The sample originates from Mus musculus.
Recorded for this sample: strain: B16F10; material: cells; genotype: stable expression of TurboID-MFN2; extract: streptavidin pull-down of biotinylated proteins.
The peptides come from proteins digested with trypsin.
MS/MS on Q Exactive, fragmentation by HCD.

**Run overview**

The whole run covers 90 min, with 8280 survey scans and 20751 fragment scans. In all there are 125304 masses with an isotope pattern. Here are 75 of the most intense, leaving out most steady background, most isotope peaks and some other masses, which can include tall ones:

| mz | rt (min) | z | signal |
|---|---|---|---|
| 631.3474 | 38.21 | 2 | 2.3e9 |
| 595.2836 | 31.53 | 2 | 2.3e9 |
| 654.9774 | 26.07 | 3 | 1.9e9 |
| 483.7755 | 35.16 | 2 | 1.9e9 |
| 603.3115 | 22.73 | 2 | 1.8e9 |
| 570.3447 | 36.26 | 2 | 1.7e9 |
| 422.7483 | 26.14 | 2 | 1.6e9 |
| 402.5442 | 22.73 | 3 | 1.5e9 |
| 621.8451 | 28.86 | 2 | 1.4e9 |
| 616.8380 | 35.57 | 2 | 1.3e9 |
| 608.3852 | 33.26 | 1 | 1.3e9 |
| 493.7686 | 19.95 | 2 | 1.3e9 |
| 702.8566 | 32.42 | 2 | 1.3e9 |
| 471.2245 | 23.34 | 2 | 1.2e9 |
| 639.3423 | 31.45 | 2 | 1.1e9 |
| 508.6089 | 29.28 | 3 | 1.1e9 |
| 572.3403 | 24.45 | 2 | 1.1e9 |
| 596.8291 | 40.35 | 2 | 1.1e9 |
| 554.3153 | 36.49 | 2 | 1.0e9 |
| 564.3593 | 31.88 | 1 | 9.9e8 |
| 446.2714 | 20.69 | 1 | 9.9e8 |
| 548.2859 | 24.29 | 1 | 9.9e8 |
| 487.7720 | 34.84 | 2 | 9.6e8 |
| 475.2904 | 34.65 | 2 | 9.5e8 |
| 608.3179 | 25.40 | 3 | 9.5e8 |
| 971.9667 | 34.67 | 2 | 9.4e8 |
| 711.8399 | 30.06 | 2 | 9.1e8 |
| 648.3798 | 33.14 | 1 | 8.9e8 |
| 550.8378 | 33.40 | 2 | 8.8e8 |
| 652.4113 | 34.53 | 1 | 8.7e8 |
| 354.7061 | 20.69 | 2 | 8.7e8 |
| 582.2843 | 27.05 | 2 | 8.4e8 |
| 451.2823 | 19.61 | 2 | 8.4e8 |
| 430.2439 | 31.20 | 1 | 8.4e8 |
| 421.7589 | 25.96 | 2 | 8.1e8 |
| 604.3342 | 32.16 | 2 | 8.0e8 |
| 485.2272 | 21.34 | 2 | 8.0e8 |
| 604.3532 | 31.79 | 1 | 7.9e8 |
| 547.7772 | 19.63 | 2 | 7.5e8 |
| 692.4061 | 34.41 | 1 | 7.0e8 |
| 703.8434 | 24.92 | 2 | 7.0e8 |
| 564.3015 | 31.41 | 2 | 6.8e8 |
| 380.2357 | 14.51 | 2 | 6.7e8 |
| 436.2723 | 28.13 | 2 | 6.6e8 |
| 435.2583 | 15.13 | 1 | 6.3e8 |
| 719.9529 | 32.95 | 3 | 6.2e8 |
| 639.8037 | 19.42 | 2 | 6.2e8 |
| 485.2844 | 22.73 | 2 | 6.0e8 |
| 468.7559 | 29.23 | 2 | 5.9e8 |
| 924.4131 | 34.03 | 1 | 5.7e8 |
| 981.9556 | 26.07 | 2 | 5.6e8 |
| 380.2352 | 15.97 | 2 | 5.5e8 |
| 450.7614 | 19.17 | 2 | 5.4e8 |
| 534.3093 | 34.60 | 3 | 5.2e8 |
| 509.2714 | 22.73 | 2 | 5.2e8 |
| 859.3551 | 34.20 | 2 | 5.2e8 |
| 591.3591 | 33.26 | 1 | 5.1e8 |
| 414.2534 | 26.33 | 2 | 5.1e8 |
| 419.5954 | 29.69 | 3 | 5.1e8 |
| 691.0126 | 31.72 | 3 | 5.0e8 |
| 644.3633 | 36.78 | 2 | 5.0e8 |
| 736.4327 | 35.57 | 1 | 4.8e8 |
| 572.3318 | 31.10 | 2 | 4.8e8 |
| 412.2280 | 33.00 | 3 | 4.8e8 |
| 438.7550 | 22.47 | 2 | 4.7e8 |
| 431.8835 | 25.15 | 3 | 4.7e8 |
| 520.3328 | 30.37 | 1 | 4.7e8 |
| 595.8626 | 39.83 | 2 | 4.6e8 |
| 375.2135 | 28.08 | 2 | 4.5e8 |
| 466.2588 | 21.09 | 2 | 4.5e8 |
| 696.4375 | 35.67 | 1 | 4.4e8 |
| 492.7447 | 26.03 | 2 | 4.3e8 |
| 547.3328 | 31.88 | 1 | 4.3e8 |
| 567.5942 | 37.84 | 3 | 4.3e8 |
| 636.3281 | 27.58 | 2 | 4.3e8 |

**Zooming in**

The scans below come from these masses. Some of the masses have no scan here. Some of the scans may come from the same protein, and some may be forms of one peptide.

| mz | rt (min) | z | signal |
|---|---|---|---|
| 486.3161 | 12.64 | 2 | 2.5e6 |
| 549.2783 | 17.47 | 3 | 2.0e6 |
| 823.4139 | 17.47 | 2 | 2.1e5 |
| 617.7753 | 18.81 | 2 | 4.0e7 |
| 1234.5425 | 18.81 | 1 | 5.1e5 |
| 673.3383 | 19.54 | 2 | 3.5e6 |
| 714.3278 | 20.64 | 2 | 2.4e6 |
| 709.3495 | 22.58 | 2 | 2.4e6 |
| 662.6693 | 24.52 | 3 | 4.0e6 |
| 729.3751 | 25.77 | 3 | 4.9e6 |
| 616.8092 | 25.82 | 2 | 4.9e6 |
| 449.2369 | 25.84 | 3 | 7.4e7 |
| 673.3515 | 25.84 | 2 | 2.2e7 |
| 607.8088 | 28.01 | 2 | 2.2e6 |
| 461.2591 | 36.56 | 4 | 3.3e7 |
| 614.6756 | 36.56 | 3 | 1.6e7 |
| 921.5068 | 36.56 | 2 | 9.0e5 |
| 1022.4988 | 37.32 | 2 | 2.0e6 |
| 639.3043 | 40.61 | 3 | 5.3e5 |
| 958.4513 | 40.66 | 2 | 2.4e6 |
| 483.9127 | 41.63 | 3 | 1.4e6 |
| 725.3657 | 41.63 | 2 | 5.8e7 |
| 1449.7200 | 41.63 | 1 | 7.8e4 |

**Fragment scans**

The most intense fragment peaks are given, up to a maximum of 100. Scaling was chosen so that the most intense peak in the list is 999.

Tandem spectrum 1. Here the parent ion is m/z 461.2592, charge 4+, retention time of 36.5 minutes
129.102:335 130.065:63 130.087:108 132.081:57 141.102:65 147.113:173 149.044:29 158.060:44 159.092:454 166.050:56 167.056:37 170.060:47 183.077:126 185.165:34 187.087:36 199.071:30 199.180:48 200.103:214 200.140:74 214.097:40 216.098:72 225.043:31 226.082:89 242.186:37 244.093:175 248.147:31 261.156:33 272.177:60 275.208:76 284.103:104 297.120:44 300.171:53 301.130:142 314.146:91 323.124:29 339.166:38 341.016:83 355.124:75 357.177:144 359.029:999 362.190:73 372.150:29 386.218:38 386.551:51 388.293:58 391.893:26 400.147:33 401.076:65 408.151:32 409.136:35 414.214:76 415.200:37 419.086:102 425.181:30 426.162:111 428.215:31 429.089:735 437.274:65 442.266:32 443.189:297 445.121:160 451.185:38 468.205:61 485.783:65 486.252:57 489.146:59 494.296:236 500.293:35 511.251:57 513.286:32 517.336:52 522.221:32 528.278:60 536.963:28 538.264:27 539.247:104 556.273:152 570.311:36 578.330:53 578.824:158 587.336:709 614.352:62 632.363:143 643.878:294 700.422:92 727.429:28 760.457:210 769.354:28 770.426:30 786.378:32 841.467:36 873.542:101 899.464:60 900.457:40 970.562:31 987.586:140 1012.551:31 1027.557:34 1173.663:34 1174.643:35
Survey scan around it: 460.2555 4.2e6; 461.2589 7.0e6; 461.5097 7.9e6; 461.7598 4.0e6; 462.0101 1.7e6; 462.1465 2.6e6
Fragment matches: 587.336: y9^2, 159.092: Imm-W, 129.102: y1-H2O, 443.189: b4, 643.878: y10^2, 494.296: y8^2, 200.103: b2, 760.457: y6, 244.093: NE internal, 147.113: y1, 578.824: y9-NH3^2, 556.273: b5, 357.177: NEL internal, 632.363: y5, 301.130: WN internal, 987.586: y8, 183.077: b2-NH3, 426.162: b4-NH3, 130.087: y1-NH3, 539.247: b5-NH3, 873.542: y7, 700.422: y11^2, 314.146: b3, 226.082: NE-H2O internal, 414.214: IWN internal, 275.208: y2, 216.098: NE-CO internal, 485.783: y8-NH3^2, 437.274: y7^2, 614.352: y5-H2O, 272.177: IW-CO internal, 528.278: a5, 388.293: y3, 578.330: y9-H2O^2, 300.171: IW internal, 517.336: y4, 297.120: b3-NH3, 339.166: NEL-H2O internal, 242.186: IK internal, 1173.663: y9, 970.562: y8-NH3, 425.181: b4-H2O, 372.150: QNE internal, 538.264: b5-H2O, 391.893: y9^3
Assignment: AQNELIWNIKDELKK
Certainty: confident, 99%

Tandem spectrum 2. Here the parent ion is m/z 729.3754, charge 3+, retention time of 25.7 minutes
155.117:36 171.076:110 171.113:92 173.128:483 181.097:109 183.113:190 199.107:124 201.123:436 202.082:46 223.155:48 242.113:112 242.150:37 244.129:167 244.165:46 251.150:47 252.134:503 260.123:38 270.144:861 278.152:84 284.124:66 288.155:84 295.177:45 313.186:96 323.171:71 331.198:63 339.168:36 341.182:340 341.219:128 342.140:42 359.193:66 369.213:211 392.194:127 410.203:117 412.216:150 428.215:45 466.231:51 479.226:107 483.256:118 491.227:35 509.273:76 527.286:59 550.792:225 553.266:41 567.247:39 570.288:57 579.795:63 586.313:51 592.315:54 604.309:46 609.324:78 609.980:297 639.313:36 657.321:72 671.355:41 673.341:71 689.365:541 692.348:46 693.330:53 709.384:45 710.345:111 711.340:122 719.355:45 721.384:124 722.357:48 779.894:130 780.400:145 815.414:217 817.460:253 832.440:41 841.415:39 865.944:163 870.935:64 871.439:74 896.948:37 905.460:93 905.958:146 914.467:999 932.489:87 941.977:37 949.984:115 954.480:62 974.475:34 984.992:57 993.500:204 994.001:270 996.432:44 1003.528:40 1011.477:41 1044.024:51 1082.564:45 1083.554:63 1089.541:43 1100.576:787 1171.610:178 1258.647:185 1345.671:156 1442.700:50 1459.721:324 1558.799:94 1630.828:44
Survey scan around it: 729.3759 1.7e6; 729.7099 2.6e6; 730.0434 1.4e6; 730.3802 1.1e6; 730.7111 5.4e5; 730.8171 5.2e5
Fragment matches: 914.467: y18^2, 270.144: b3-H2O, 1100.576: y10, 689.365: y6, 173.128: a2, 201.123: b2, 341.182: b4-H2O, 1459.721: y14, 994.001: y20^2 isotope, 817.460: y7, 550.792: y10^2, 815.414: y16^2, 369.213: PTAV internal, 993.500: y20^2, 183.113: b2-H2O, 1258.647: y12, 1171.610: y11, 244.129: DK internal, 865.944: y17^2, 1345.671: y13, 412.216: PADK internal, 905.958: y18-NH3^2, 780.400: y15^2 isotope, 779.894: y15^2, 392.194: y3, 199.107: PT internal, 483.256: PTAVN internal, 949.984: y19^2, 242.113: TSA-H2O internal, 181.097: PT-H2O internal, 479.226: y4, 1558.799: y15, 905.460: y18-H2O^2, 171.113: AV internal, 932.489: y8, 278.152: y2, 288.155: b3, 509.273: PADKP internal, 673.341: y13^2, 359.193: b4, 284.124: PAD internal, 331.198: a4, 1083.554: y10-NH3, 570.288: PTAVNS internal, 984.992: y20-NH3^2, 592.315: y5, 1044.024: y21^2, 586.313: y11^2, 1442.700: y14-NH3, 202.082: NS internal, 1082.564: y10-H2O, 709.384: b8-H2O, 671.355: y6-H2O, 1003.528: y9, 260.123: TSA internal
Assignment: VTSAPTAVNSSAPADKPLSNMK
Certainty: confident, 99%

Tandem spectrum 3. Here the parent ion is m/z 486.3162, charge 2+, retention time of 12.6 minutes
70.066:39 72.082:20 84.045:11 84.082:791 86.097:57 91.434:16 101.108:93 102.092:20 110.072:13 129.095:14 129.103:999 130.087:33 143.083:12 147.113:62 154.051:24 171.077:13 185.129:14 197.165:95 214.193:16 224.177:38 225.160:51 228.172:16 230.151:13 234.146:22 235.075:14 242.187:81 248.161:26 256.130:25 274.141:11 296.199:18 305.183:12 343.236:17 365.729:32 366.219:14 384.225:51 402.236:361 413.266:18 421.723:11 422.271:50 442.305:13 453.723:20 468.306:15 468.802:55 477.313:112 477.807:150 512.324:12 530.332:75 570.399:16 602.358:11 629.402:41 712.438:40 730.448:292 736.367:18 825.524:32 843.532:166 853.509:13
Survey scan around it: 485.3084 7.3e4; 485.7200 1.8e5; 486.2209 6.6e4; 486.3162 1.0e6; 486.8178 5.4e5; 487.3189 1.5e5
Fragment matches: 129.103: y1-H2O, 84.082: Imm-K-NH3, 402.236: y4, 730.448: y7, 843.532: y8, 477.807: precursor-NH3^2, 477.313: precursor-H2O^2, 101.108: a1, 242.187: b2, 530.332: y5, 147.113: y1, 86.097: Imm-L/I, 225.160: b2-NH3, 384.225: y4-H2O, 422.271: y8^2, 629.402: y6, 712.438: y7-H2O, 70.066: Imm-P, 224.177: b2-H2O, 130.087: y1-NH3, 365.729: y7^2, 825.524: b8, 248.161: y2, 256.130: PGT internal, 72.082: Imm-V, 413.266: b8^2, 343.236: b3, 214.193: a2, 570.399: b5, 228.172: VK internal, 230.151: y2-H2O, 442.305: b4, 305.183: y3, 512.324: y5-H2O
Assignment: KLTVKPGTK
Certainty: confident, 99%

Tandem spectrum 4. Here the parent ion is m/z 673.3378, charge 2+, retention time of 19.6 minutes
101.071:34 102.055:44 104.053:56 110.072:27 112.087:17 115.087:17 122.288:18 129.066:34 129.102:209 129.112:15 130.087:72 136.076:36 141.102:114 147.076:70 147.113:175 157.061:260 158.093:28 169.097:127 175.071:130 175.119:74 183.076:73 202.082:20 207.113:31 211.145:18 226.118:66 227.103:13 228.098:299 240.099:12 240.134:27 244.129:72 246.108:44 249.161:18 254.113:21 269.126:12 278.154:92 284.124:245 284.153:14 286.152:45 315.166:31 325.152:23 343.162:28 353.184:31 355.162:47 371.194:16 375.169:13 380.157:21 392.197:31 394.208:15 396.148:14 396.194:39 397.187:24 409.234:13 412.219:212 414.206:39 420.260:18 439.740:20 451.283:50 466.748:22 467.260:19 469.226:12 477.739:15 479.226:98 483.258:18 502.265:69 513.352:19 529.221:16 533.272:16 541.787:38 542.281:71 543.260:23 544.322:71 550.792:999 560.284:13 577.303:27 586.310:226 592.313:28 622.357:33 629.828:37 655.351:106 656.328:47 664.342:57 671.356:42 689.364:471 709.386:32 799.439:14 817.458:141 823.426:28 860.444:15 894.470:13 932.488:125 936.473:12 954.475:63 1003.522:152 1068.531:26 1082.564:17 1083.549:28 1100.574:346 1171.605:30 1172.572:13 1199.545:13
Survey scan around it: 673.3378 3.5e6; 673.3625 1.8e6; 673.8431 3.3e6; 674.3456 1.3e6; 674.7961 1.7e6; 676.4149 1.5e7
Relative to scan 2, the neutral mass is about 840.44 Da lighter. Recurring here: that scan's y6, y7, y8, y9, y10, y10^2, y11 and y11^2.
Fragment matches: 550.792: y10^2, 689.364: y6, 1100.574: y10, 228.098: b3-H2O, 157.061: b2-H2O, 284.124: PAD internal, 586.310: y11^2, 412.219: PADK internal, 129.102: y1-H2O, 147.113: y1, 1003.522: y9, 817.458: y7, 175.071: b2, 169.097: AP internal, 932.488: y8, 141.102: AP-CO internal, 479.226: y4, 278.154: y2, 244.129: DK internal, 130.087: y1-NH3, 542.281: y10-NH3^2, 147.076: a2, 502.265: y9^2, 664.342: precursor-H2O^2, 104.053: Imm-M, 355.162: APAD internal, 246.108: b3, 671.356: y6-H2O, 541.787: y10-H2O^2, 629.828: y12^2, 622.357: PADKPL internal, 392.197: y3, 315.166: a4, 1171.605: y11, 1083.549: y10-NH3, 592.313: y5, 343.162: b4, 240.134: APA internal, 577.303: y11-H2O^2, 1068.531: b11, 325.152: b4-H2O, 543.260: PLSNM internal, 466.748: y8^2, 202.082: SN internal, 211.145: PL internal, 1082.564: y10-H2O, 529.221: b6, 799.439: y7-H2O, 375.169: y3-NH3, 409.234: y7^2, 936.473: b10-H2O
Assignment: SSAPADKPLSNMK
Certainty: fairly confident, 90%

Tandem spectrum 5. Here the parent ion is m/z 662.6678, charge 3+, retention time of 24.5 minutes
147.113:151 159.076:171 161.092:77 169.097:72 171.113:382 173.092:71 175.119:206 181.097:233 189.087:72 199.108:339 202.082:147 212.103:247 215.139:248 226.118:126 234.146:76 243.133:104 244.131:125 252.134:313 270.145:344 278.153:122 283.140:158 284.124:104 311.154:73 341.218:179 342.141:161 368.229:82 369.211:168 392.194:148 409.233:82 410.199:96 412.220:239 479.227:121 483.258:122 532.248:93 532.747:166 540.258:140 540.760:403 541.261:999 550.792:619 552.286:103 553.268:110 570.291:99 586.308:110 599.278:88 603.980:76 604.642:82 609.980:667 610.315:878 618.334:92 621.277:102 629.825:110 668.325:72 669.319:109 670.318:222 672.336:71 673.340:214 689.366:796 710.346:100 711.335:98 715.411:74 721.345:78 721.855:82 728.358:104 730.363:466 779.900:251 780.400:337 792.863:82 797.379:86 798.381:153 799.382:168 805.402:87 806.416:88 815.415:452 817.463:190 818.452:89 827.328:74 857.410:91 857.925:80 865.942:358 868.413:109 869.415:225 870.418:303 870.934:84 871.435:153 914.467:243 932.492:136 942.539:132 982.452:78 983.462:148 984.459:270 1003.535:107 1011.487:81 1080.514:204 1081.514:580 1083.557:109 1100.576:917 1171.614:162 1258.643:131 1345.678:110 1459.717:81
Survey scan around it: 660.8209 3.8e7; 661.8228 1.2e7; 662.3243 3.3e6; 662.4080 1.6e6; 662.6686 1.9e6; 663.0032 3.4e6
Relative to scan 2, this peptide measures about 200.12 Da lighter. The peaks in common include that scan's y12, y13, y13^2, y14, y15^2, y16^2, y17^2 and y18^2.
Fragment matches: 1100.576: y10, 610.315: y18^3 isotope, 689.366: y6, 609.980: y18^3, 550.792: y10^2, 730.363: y14^2, 815.415: y16^2, 865.942: y17^2, 270.145: APT internal, 780.400: y15^2 isotope, 252.134: APT-H2O internal, 779.900: y15^2, 914.467: y18^2, 412.220: PADK internal, 673.340: y13^2, 817.463: y7, 159.076: b2, 369.211: PTAV internal, 1171.614: y11, 147.113: y1, 392.194: y3, 932.492: y8, 1258.643: y12, 278.153: y2, 483.258: PTAVN internal, 479.227: y4, 629.825: y12^2, 586.308: y11^2, 1345.678: y13, 1083.557: y10-NH3, 868.413: b10-H2O, 1003.535: y9, 284.124: PAD internal, 728.358: b8, 710.346: b8-H2O, 570.291: PTAVNS internal, 711.335: b8-NH3, 410.199: b5-H2O, 806.416: y16-H2O^2, 797.379: b9-H2O, 409.233: y7^2, 721.855: y14-NH3^2, 1459.717: y14, 672.336: y6-NH3
Assignment: SAPTAVNSSAPADKPLSNMK
Certainty: confident, 99%

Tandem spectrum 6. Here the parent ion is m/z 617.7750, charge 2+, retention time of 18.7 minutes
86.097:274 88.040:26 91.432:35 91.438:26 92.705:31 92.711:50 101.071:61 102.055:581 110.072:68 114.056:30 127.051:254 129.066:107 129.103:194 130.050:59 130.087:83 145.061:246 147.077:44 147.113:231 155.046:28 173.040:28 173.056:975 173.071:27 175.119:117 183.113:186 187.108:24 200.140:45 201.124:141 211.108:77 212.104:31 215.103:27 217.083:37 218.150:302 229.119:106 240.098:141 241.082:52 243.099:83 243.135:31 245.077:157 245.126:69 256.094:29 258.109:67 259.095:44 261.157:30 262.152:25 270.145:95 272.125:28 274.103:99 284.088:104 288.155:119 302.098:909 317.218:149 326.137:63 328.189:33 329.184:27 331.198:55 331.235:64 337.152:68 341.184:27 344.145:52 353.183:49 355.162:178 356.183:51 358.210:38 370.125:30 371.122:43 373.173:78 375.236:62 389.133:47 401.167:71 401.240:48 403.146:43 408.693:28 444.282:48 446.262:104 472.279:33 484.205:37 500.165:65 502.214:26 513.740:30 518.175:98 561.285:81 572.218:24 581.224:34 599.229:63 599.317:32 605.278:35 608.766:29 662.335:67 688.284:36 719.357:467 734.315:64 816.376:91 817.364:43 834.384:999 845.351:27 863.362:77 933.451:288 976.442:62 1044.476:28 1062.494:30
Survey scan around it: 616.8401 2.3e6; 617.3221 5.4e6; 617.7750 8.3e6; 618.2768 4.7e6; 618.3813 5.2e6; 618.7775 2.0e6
Fragment matches: 834.384: y8, 173.056: b2, 302.098: b3, 102.055: Imm-E, 719.357: y7, 218.150: y2, 933.451: y9, 145.061: a2, 147.113: y1, 129.103: y1-H2O, 245.077: DE internal, 317.218: y3, 201.124: y2-NH3, 229.119: EV internal, 446.262: y4, 284.088: b3-H2O, 274.103: a3, 816.376: y8-H2O, 130.087: y1-NH3, 561.285: y5, 373.173: a4, 211.108: EV-H2O internal, 401.167: b4, 662.335: y6, 326.137: DEV-H2O internal, 344.145: DEV internal, 389.133: DGTD internal, 200.140: y2-H2O, 403.146: GTDE internal, 817.364: y8-NH3, 217.083: TD internal, 1062.494: y10, 608.766: precursor-H2O^2, 1044.476: y10-H2O, 272.125: VDG internal, 408.693: y8-H2O^2, 155.046: b2-H2O, 215.103: VD internal, 88.040: Imm-D, 187.108: VD-CO internal
Assignment: GDEVDGTDEVAK
Certainty: confident, 99%

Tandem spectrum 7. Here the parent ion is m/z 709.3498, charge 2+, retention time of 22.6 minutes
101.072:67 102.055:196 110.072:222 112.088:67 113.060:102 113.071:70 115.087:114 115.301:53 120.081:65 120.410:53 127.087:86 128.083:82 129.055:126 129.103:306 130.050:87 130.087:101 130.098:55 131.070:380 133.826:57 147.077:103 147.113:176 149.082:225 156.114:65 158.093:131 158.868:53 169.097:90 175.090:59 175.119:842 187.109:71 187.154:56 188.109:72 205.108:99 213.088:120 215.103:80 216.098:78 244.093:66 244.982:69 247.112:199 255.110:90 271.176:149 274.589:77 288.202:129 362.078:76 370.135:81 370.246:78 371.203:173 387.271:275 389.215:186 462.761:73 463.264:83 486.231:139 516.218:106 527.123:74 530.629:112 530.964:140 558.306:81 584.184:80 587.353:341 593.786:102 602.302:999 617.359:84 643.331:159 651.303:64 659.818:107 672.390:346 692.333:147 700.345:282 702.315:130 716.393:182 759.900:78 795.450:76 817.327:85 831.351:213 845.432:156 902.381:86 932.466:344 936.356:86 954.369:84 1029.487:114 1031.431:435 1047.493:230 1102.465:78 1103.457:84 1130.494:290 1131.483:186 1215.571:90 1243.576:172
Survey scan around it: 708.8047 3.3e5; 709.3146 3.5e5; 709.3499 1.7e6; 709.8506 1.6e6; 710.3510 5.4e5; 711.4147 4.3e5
Fragment matches: 602.302: y10^2, 175.119: y1, 1031.431: b9, 932.466: y8, 587.353: y5, 1130.494: b10, 700.345: precursor-H2O^2, 387.271: y3, 1047.493: y9, 831.351: b7, 102.055: Imm-E, 716.393: y6, 371.203: b3, 1243.576: b11, 845.432: y7, 271.176: y2-NH3, 486.231: b4, 158.093: y1-NH3, 702.315: b6, 288.202: y2, 1029.487: y9-H2O, 659.818: y11^2, 516.218: b9^2, 593.786: y10-NH3^2, 902.381: b8, 215.103: b2, 370.246: y3-NH3, 187.109: a2, 112.088: Imm-R-NH3, 651.303: y11-NH3^2
Assignment: VDRDSEEAEVIR
Certainty: confident, 99%

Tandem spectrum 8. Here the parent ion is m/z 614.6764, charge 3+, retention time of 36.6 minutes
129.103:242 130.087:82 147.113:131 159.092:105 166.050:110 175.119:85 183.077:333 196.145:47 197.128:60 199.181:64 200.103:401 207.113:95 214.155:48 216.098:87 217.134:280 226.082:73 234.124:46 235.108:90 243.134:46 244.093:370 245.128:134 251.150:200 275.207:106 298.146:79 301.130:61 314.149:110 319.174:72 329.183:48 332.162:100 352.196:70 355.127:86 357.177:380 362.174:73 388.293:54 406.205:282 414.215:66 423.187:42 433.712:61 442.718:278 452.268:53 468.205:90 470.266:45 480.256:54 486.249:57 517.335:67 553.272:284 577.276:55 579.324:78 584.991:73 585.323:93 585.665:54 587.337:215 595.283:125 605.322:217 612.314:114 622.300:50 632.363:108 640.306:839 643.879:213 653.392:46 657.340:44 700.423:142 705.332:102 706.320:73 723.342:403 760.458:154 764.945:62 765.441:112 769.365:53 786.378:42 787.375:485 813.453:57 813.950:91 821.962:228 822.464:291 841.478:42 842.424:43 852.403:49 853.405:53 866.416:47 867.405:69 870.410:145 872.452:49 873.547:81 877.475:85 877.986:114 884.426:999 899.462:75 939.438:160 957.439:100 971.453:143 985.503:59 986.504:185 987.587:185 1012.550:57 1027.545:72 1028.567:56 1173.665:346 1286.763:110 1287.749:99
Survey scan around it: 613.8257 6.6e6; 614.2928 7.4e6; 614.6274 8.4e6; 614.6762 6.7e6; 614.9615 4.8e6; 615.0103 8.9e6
Same neutral mass as scan 1, in a different charge state and at about the same time. The peaks in common include scan 1's y5, y6, y7, y8, y9, y9^2, y10^2 and y11^2.
Fragment matches: 200.103: b2, 357.177: NEL internal, 1173.665: y9, 183.077: b2-NH3, 822.464: y13^2 isotope, 129.103: y1-H2O, 821.962: y13^2, 587.337: y9^2, 643.879: y10^2, 987.587: y8, 760.458: y6, 700.423: y11^2, 147.113: y1, 765.441: y12^2 isotope, 1286.763: y10, 314.149: b3, 632.363: y5, 275.207: y2, 159.092: Imm-W, 813.950: y13-NH3^2 isotope, 877.475: y14-NH3^2, 130.087: y1-NH3, 873.547: y7, 517.335: y4, 414.215: IWN internal, 764.945: y12^2, 813.453: y13-NH3^2, 388.293: y3
Assignment: AQNELIWNIKDELKK
Certainty: confident, 99%
Probably co-isolated: LHTQDQFSPFSFSSGR/3 at m/z 614.29, with 175.119: y1, 251.150: b2, 319.174: y3, 352.196: b3, 406.205: y4, 480.256: b4, 553.272: y5, 595.283: b5, 640.306: y6, 723.342: b6, 787.375: y7, 870.410: b7, 884.426: y8, 957.439: b8

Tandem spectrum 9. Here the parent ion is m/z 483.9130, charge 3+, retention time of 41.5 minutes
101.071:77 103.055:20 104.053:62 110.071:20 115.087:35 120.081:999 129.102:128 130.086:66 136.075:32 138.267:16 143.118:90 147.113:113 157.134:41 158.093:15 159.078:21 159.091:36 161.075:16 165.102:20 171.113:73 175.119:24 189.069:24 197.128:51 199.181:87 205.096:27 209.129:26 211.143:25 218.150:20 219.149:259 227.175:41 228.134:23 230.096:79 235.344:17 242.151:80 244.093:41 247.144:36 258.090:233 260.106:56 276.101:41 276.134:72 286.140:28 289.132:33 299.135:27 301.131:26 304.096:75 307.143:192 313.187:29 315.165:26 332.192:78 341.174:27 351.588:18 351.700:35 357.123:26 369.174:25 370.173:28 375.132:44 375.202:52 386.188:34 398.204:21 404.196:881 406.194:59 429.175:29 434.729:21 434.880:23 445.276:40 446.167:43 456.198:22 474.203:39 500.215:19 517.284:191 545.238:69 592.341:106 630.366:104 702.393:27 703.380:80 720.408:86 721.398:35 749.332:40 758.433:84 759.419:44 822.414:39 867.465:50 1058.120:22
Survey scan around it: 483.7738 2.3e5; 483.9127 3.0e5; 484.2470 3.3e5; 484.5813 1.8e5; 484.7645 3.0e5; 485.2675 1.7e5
Fragment matches: 120.081: Imm-F, 404.196: y3, 258.090: PC(cam) internal, 307.143: y2, 517.284: y4, 129.102: y1-H2O, 147.113: y1, 630.366: y5, 143.118: a2, 199.181: LL-CO internal, 758.433: y7, 242.151: GAL internal, 230.096: PC(cam)-CO internal, 304.096: DGM internal, 171.113: b2, 276.134: AFG internal, 545.238: b6, 130.086: y1-NH3, 104.053: Imm-M, 260.106: GMA internal, 375.132: ADGM internal, 227.175: LL internal, 244.093: ADG internal, 749.332: b8, 474.203: b5, 386.188: y3-H2O, 289.132: y2-H2O, 286.140: b3, 205.096: FG internal, 211.143: LP internal, 189.069: GM internal, 456.198: b5-H2O, 161.075: GM-CO internal
Assignment: VADGMAFGALLPC(cam)K
Certainty: confident, 99%
Probably co-isolated: VFQFLNAK/2 at m/z 483.77, with 218.150: y2, 247.144: b2, 332.192: y3, 375.202: b3, 445.276: y4, 720.408: y6

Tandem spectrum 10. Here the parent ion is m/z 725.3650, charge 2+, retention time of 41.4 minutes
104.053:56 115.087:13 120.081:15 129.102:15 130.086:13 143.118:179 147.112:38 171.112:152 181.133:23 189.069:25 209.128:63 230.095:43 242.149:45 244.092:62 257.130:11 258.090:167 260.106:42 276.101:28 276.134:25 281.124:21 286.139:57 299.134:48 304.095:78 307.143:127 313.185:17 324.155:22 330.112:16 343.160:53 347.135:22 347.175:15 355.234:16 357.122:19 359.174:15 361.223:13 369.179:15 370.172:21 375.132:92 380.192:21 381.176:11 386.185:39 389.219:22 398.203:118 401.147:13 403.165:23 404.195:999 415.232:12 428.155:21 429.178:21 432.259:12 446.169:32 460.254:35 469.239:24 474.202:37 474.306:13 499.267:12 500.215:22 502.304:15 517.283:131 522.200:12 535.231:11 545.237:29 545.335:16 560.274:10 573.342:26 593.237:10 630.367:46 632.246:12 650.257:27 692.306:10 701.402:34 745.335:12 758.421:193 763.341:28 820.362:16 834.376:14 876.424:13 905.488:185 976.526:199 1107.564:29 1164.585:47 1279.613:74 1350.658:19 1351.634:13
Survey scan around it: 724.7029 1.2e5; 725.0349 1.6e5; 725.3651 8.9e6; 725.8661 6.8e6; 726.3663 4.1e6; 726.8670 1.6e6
Same neutral mass as scan 9, at another charge and at about the same time. Shared peaks include that scan's b5, b6, y1, y2, y3, y4, y5 and y7.
Fragment matches: 404.195: y3, 976.526: y9, 758.421: y7, 905.488: y8, 143.118: a2, 258.090: PC(cam) internal, 171.112: b2, 517.283: y4, 307.143: y2, 375.132: ADGM internal, 304.095: DGM internal, 1279.613: y12, 244.092: ADG internal, 286.139: b3, 104.053: Imm-M, 343.160: b4, 1164.585: y11, 630.367: y5, 242.149: GAL internal, 230.095: PC(cam)-CO internal, 260.106: GMA internal, 386.185: y3-H2O, 147.112: y1, 474.202: b5, 701.402: y6, 1107.564: y10, 545.237: b6, 189.069: GM internal, 276.134: AFG internal, 389.219: FGAL internal, 1350.658: y13, 820.362: b9, 355.234: GALL internal, 120.081: Imm-F, 129.102: y1-H2O, 130.086: y1-NH3, 499.267: y4-H2O, 692.306: b7
Assignment: VADGMAFGALLPC(cam)K
Certainty: confident, 99%

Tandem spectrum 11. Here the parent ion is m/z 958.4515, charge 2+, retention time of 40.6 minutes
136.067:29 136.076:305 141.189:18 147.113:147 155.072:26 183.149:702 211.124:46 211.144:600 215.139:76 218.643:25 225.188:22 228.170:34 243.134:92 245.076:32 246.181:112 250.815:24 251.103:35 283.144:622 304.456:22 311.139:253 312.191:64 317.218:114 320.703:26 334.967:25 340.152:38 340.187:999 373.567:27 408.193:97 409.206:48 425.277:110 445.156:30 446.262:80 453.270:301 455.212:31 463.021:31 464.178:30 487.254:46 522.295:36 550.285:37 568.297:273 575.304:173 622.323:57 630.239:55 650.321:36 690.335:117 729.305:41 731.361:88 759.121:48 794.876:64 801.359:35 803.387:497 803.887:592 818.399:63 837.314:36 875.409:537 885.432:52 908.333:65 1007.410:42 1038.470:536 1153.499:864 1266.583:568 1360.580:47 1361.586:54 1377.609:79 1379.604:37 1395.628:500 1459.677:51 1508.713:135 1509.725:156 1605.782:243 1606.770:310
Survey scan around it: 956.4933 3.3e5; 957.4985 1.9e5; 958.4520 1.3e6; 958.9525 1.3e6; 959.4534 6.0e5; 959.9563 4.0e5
Fragment matches: 340.187: PLE internal, 1153.499: y10, 183.149: PL-CO internal, 283.144: a2, 211.144: PL internal, 803.887: y14^2 isotope, 1266.583: y11, 875.409: y8, 1038.470: y9, 1395.628: y12, 803.387: y14^2, 136.076: Imm-Y, 453.270: PLEI internal, 568.297: PLEID internal, 311.139: b2, 1605.782: y14, 575.304: y5, 1509.725: y13 isotope, 147.113: y1, 1508.713: y13, 690.335: y6, 317.218: y3, 246.181: y2, 408.193: b3, 243.134: LE internal, 731.361: PLEIDY internal, 446.262: y4, 1377.609: y12-H2O, 215.139: LE-CO internal, 794.876: y14-NH3^2, 818.399: y7, 622.323: a5, 650.321: b5, 801.359: y7-NH3, 228.170: y2-H2O, 245.076: DE internal, 464.178: DYGQ internal, 445.156: DEEA internal
Assignment: FYPLEIDYGQDEEAVK
Certainty: confident, 99%

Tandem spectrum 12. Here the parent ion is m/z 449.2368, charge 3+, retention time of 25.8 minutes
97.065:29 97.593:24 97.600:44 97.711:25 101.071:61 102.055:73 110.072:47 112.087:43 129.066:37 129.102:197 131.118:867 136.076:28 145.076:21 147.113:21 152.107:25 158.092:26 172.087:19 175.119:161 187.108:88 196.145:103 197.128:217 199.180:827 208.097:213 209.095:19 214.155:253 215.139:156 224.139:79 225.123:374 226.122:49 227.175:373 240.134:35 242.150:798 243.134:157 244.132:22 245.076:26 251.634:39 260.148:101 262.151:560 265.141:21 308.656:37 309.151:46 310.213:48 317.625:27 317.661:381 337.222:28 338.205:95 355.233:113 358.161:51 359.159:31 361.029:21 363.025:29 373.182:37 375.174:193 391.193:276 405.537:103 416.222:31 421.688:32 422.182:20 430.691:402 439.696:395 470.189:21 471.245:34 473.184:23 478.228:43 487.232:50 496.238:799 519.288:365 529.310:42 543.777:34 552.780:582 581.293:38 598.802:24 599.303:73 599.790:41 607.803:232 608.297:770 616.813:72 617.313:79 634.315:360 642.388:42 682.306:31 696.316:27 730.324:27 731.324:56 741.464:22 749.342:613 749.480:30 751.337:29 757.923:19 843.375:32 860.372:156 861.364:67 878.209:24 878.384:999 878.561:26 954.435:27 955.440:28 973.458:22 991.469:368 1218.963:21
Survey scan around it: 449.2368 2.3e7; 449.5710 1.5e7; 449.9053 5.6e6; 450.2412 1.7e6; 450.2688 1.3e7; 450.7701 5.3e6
Fragment matches: 878.384: y7, 199.180: LL-CO internal, 496.238: y8^2, 242.150: b2, 608.297: y10-NH3^2, 749.342: y6, 552.780: y9^2, 262.151: y2, 430.691: y7-H2O^2, 439.696: y7^2, 317.661: y5^2, 225.123: b2-NH3, 227.175: LL internal, 991.469: y8, 519.288: y4, 634.315: y5, 391.193: y3, 214.155: a2, 607.803: y10-H2O^2, 375.174: y6^2, 175.119: y1, 243.134: LE internal, 215.139: LE-CO internal, 860.372: y7-H2O, 355.233: b3, 260.148: y4^2, 338.205: b3-NH3, 224.139: b2-H2O, 617.313: y10^2 isotope, 102.055: Imm-E, 616.813: y10^2, 861.364: y7-NH3, 101.071: Imm-Q, 731.324: y6-H2O, 358.161: LED internal, 487.232: y8-H2O^2, 309.151: y5-NH3^2, 112.087: Imm-R-NH3, 251.634: y4-NH3^2, 308.656: y5-H2O^2, 373.182: y3-H2O, 543.777: y9-H2O^2, 471.245: LLED internal, 337.222: b3-H2O, 158.092: y1-NH3, 245.076: ED internal, 473.184: LEDD internal, 973.458: y8-H2O
Assignment: LQLLEDDKESR
Certainty: confident, 99%

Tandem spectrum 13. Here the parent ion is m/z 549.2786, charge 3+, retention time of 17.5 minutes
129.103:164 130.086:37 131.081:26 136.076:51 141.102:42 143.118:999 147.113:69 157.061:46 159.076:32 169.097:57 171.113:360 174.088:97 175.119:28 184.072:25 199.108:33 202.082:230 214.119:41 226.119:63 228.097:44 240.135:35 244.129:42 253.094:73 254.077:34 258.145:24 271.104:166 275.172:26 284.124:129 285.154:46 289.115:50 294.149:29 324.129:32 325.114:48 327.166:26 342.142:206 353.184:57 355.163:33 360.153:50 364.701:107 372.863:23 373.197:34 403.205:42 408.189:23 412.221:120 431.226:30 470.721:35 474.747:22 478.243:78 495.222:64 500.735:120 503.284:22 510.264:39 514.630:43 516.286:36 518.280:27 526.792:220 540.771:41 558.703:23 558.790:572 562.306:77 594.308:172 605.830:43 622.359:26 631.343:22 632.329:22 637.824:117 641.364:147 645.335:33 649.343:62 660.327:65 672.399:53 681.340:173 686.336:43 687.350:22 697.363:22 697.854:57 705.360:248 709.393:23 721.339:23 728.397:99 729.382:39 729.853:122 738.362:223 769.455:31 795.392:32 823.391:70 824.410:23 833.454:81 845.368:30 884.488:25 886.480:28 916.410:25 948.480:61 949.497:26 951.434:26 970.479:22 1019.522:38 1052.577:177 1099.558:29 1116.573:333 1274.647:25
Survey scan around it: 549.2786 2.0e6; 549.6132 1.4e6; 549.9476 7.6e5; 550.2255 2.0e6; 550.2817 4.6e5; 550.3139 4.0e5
Fragment matches: 143.118: a2, 558.790: y10^2, 171.113: b2, 1116.573: y10, 705.360: y6, 202.082: NS internal, 738.362: y14^2, 526.792: y10-CH4SO^2, 1052.577: y10-CH4SO, 681.340: y13^2, 594.308: y11^2, 271.104: NSS-H2O internal, 129.103: y1-H2O, 641.364: y6-CH4SO, 284.124: PAD internal, 729.853: y14-NH3^2, 412.221: PADK internal, 637.824: y12^2, 174.088: NS-CO internal, 833.454: y7, 562.306: y11-CH4SO^2, 147.113: y1, 495.222: y4, 649.343: y13-CH4SO^2, 948.480: y8, 353.184: y6^2, 169.097: AP internal, 360.153: NSSA internal, 289.115: NSS internal, 285.154: b3, 605.830: y12-CH4SO^2, 141.102: AP-CO internal, 244.129: DK internal, 214.119: VN internal, 510.264: y9^2, 1019.522: y9, 130.086: y1-NH3, 240.135: APA internal, 355.163: b4-NH3, 159.076: SA internal, 769.455: y7-CH4SO, 431.226: y4-CH4SO, 294.149: y2, 327.166: SAPA internal, 622.359: PADKPL internal, 131.081: SA-CO internal, 184.072: NS-H2O internal, 1274.647: y12, 884.488: y8-CH4SO, 408.189: y3, 474.747: y8^2, 687.350: y6-H2O
Assignment: AVNSSAPADKPLSNM(ox)K
Certainty: confident, 99%

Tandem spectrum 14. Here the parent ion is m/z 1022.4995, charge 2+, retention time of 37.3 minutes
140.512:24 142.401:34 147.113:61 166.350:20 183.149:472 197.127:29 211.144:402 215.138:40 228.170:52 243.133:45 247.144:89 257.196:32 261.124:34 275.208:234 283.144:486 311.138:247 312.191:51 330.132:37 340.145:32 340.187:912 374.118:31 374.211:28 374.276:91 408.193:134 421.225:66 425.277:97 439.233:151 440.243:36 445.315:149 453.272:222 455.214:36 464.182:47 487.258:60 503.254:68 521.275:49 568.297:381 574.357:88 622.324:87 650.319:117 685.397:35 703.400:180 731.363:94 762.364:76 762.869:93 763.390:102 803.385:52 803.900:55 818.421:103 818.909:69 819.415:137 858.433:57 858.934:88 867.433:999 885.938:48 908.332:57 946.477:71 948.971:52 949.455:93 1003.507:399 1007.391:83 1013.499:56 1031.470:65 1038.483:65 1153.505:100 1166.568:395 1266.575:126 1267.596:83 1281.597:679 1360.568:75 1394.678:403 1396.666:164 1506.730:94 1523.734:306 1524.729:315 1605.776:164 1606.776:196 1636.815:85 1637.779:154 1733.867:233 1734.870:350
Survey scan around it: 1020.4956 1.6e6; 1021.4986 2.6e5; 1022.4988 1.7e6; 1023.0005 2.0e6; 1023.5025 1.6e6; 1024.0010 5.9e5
Against scan 11, the neutral mass is about 128.10 Da heavier. The peaks in common include scan 11's b2, b3, b5 and y1. Moved by the same mass: scan 11's y2 to 374.276 (y3 here), y3 to 445.315 (y4 here), y4 to 574.357 (y5 here), y5 to 703.400 (y6 here), y6 to 818.421 (y7 here).
Fragment matches: 867.433: y15^2, 340.187: PLE internal, 1281.597: y11, 283.144: a2, 183.149: PL-CO internal, 1394.678: y12, 211.144: PL internal, 1003.507: y9, 1166.568: y10, 568.297: PLEID internal, 1734.870: y15 isotope, 1524.729: y13 isotope, 1523.734: y13, 311.138: b2, 275.208: y2, 1733.867: y15, 453.272: PLEI internal, 703.400: y6, 445.315: y4, 408.193: b3, 650.319: b5, 818.421: y7, 731.363: PLEIDY internal, 762.869: y13^2 isotope, 949.455: b16^2, 374.276: y3, 858.934: y15-H2O^2 isotope, 574.357: y5, 622.324: a5, 1636.815: y14, 762.364: y13^2, 946.477: y8, 818.909: y14^2, 503.254: YPLE internal, 147.113: y1, 858.433: y15-H2O^2, 1013.499: precursor-H2O^2, 948.971: y16^2, 228.170: VK internal, 521.275: b4, 243.133: LE internal, 215.138: LE-CO internal, 330.132: EEA internal, 685.397: y6-H2O, 261.124: YP internal, 257.196: y2-H2O, 374.118: DEE internal, 374.211: YPL internal
Assignment: FYPLEIDYGQDEEAVKK
Certainty: confident, 99%

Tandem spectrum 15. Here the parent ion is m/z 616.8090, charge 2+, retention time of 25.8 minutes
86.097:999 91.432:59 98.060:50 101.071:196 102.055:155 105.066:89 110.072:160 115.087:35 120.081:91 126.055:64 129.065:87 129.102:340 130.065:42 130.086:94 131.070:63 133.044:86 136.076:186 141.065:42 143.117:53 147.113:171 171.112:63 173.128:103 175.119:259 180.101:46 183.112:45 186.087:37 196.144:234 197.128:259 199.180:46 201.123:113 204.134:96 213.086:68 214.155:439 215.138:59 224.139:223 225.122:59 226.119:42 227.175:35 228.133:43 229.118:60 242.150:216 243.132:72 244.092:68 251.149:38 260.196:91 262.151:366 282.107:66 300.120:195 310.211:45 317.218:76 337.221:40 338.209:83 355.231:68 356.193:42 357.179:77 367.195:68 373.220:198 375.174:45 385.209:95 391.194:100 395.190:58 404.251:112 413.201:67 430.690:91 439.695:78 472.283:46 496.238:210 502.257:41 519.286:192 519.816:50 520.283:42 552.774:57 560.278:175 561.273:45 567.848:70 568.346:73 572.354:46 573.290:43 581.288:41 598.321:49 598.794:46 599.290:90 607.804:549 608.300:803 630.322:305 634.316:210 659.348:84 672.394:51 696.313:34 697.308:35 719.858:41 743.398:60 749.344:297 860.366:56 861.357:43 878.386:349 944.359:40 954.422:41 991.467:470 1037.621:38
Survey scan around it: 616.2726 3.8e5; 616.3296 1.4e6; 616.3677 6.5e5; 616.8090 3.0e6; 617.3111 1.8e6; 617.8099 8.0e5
Against scan 12, this peptide measures about 113.09 Da lighter. The two peak together, so the shorter may have broken off the longer in the ion source. Recurring here: that scan's y5, y6, y6^2, y7, y7^2, y8, y8^2 and y9^2. Moved by the same mass: scan 12's b3 to 242.150 (b2 here).
Fragment matches: 86.097: Imm-L/I, 608.300: precursor-NH3^2, 607.804: precursor-H2O^2, 991.467: y8, 214.155: a2, 262.151: y2, 878.386: y7, 749.344: y6, 175.119: y1, 224.139: b2-H2O, 242.150: b2, 496.238: y8^2, 634.316: y5, 101.071: a1, 519.286: y4, 102.055: Imm-E, 391.194: y3, 430.690: y7-H2O^2, 338.209: b3-NH3, 439.695: y7^2, 243.132: LE internal, 355.231: b3, 413.201: b7-NH3^2, 215.138: LE-CO internal, 225.122: b2-NH3, 552.774: y9^2, 860.366: y7-H2O, 199.180: LL-CO internal, 375.174: y6^2, 861.357: y7-NH3, 581.288: b5-H2O, 502.257: y4-NH3, 337.221: b3-H2O, 227.175: LL internal, 697.308: b6-NH3, 696.313: b6-H2O
Assignment: QLLEDDKESR
Certainty: confident, 99%

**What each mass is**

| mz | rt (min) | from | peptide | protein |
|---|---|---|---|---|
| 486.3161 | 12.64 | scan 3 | KLTVKPGTK | Parp1 |
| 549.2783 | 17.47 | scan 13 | AVNSSAPADKPLSNM(ox)K | Parp1 |
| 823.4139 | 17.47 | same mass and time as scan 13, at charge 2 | AVNSSAPADKPLSNM(ox)K | Parp1 |
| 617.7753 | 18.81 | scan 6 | GDEVDGTDEVAK | Parp1 |
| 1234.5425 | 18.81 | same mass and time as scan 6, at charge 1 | GDEVDGTDEVAK | Parp1 |
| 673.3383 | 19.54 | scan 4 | SSAPADKPLSNMK | Parp1 |
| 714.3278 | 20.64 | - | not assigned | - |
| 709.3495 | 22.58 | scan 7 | VDRDSEEAEVIR | Parp1 |
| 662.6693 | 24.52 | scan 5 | SAPTAVNSSAPADKPLSNMK | Parp1 |
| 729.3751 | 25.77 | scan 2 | VTSAPTAVNSSAPADKPLSNMK | Parp1 |
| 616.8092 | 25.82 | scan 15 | QLLEDDKESR | Parp1 |
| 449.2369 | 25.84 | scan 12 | LQLLEDDKESR | Parp1 |
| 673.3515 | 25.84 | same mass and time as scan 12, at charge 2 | LQLLEDDKESR | Parp1 |
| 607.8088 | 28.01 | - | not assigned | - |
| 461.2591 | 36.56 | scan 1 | AQNELIWNIKDELKK | Parp1 |
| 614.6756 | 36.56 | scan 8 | AQNELIWNIKDELKK | Parp1 |
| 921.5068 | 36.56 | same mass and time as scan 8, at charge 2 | AQNELIWNIKDELKK | Parp1 |
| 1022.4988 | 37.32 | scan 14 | FYPLEIDYGQDEEAVKK | Parp1 |
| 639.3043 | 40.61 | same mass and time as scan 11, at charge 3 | FYPLEIDYGQDEEAVK | Parp1 |
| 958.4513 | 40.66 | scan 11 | FYPLEIDYGQDEEAVK | Parp1 |
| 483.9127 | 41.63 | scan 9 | VADGMAFGALLPC(cam)K | Parp1 |
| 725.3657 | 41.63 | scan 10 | VADGMAFGALLPC(cam)K | Parp1 |
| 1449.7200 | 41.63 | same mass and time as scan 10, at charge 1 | VADGMAFGALLPC(cam)K | Parp1 |

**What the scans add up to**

- Scans 1, 2, 3, 4, 5, 6, 7, 8, 9, 10, 11, 12, 13, 14 and 15: 13 peptides of Poly [ADP-ribose] polymerase 1 (Parp1, P11103). These scans cover residues 210-221, 240-254, 283-296, 373-394, 571-581, 637-661 and 803-814 of its 1013 residues.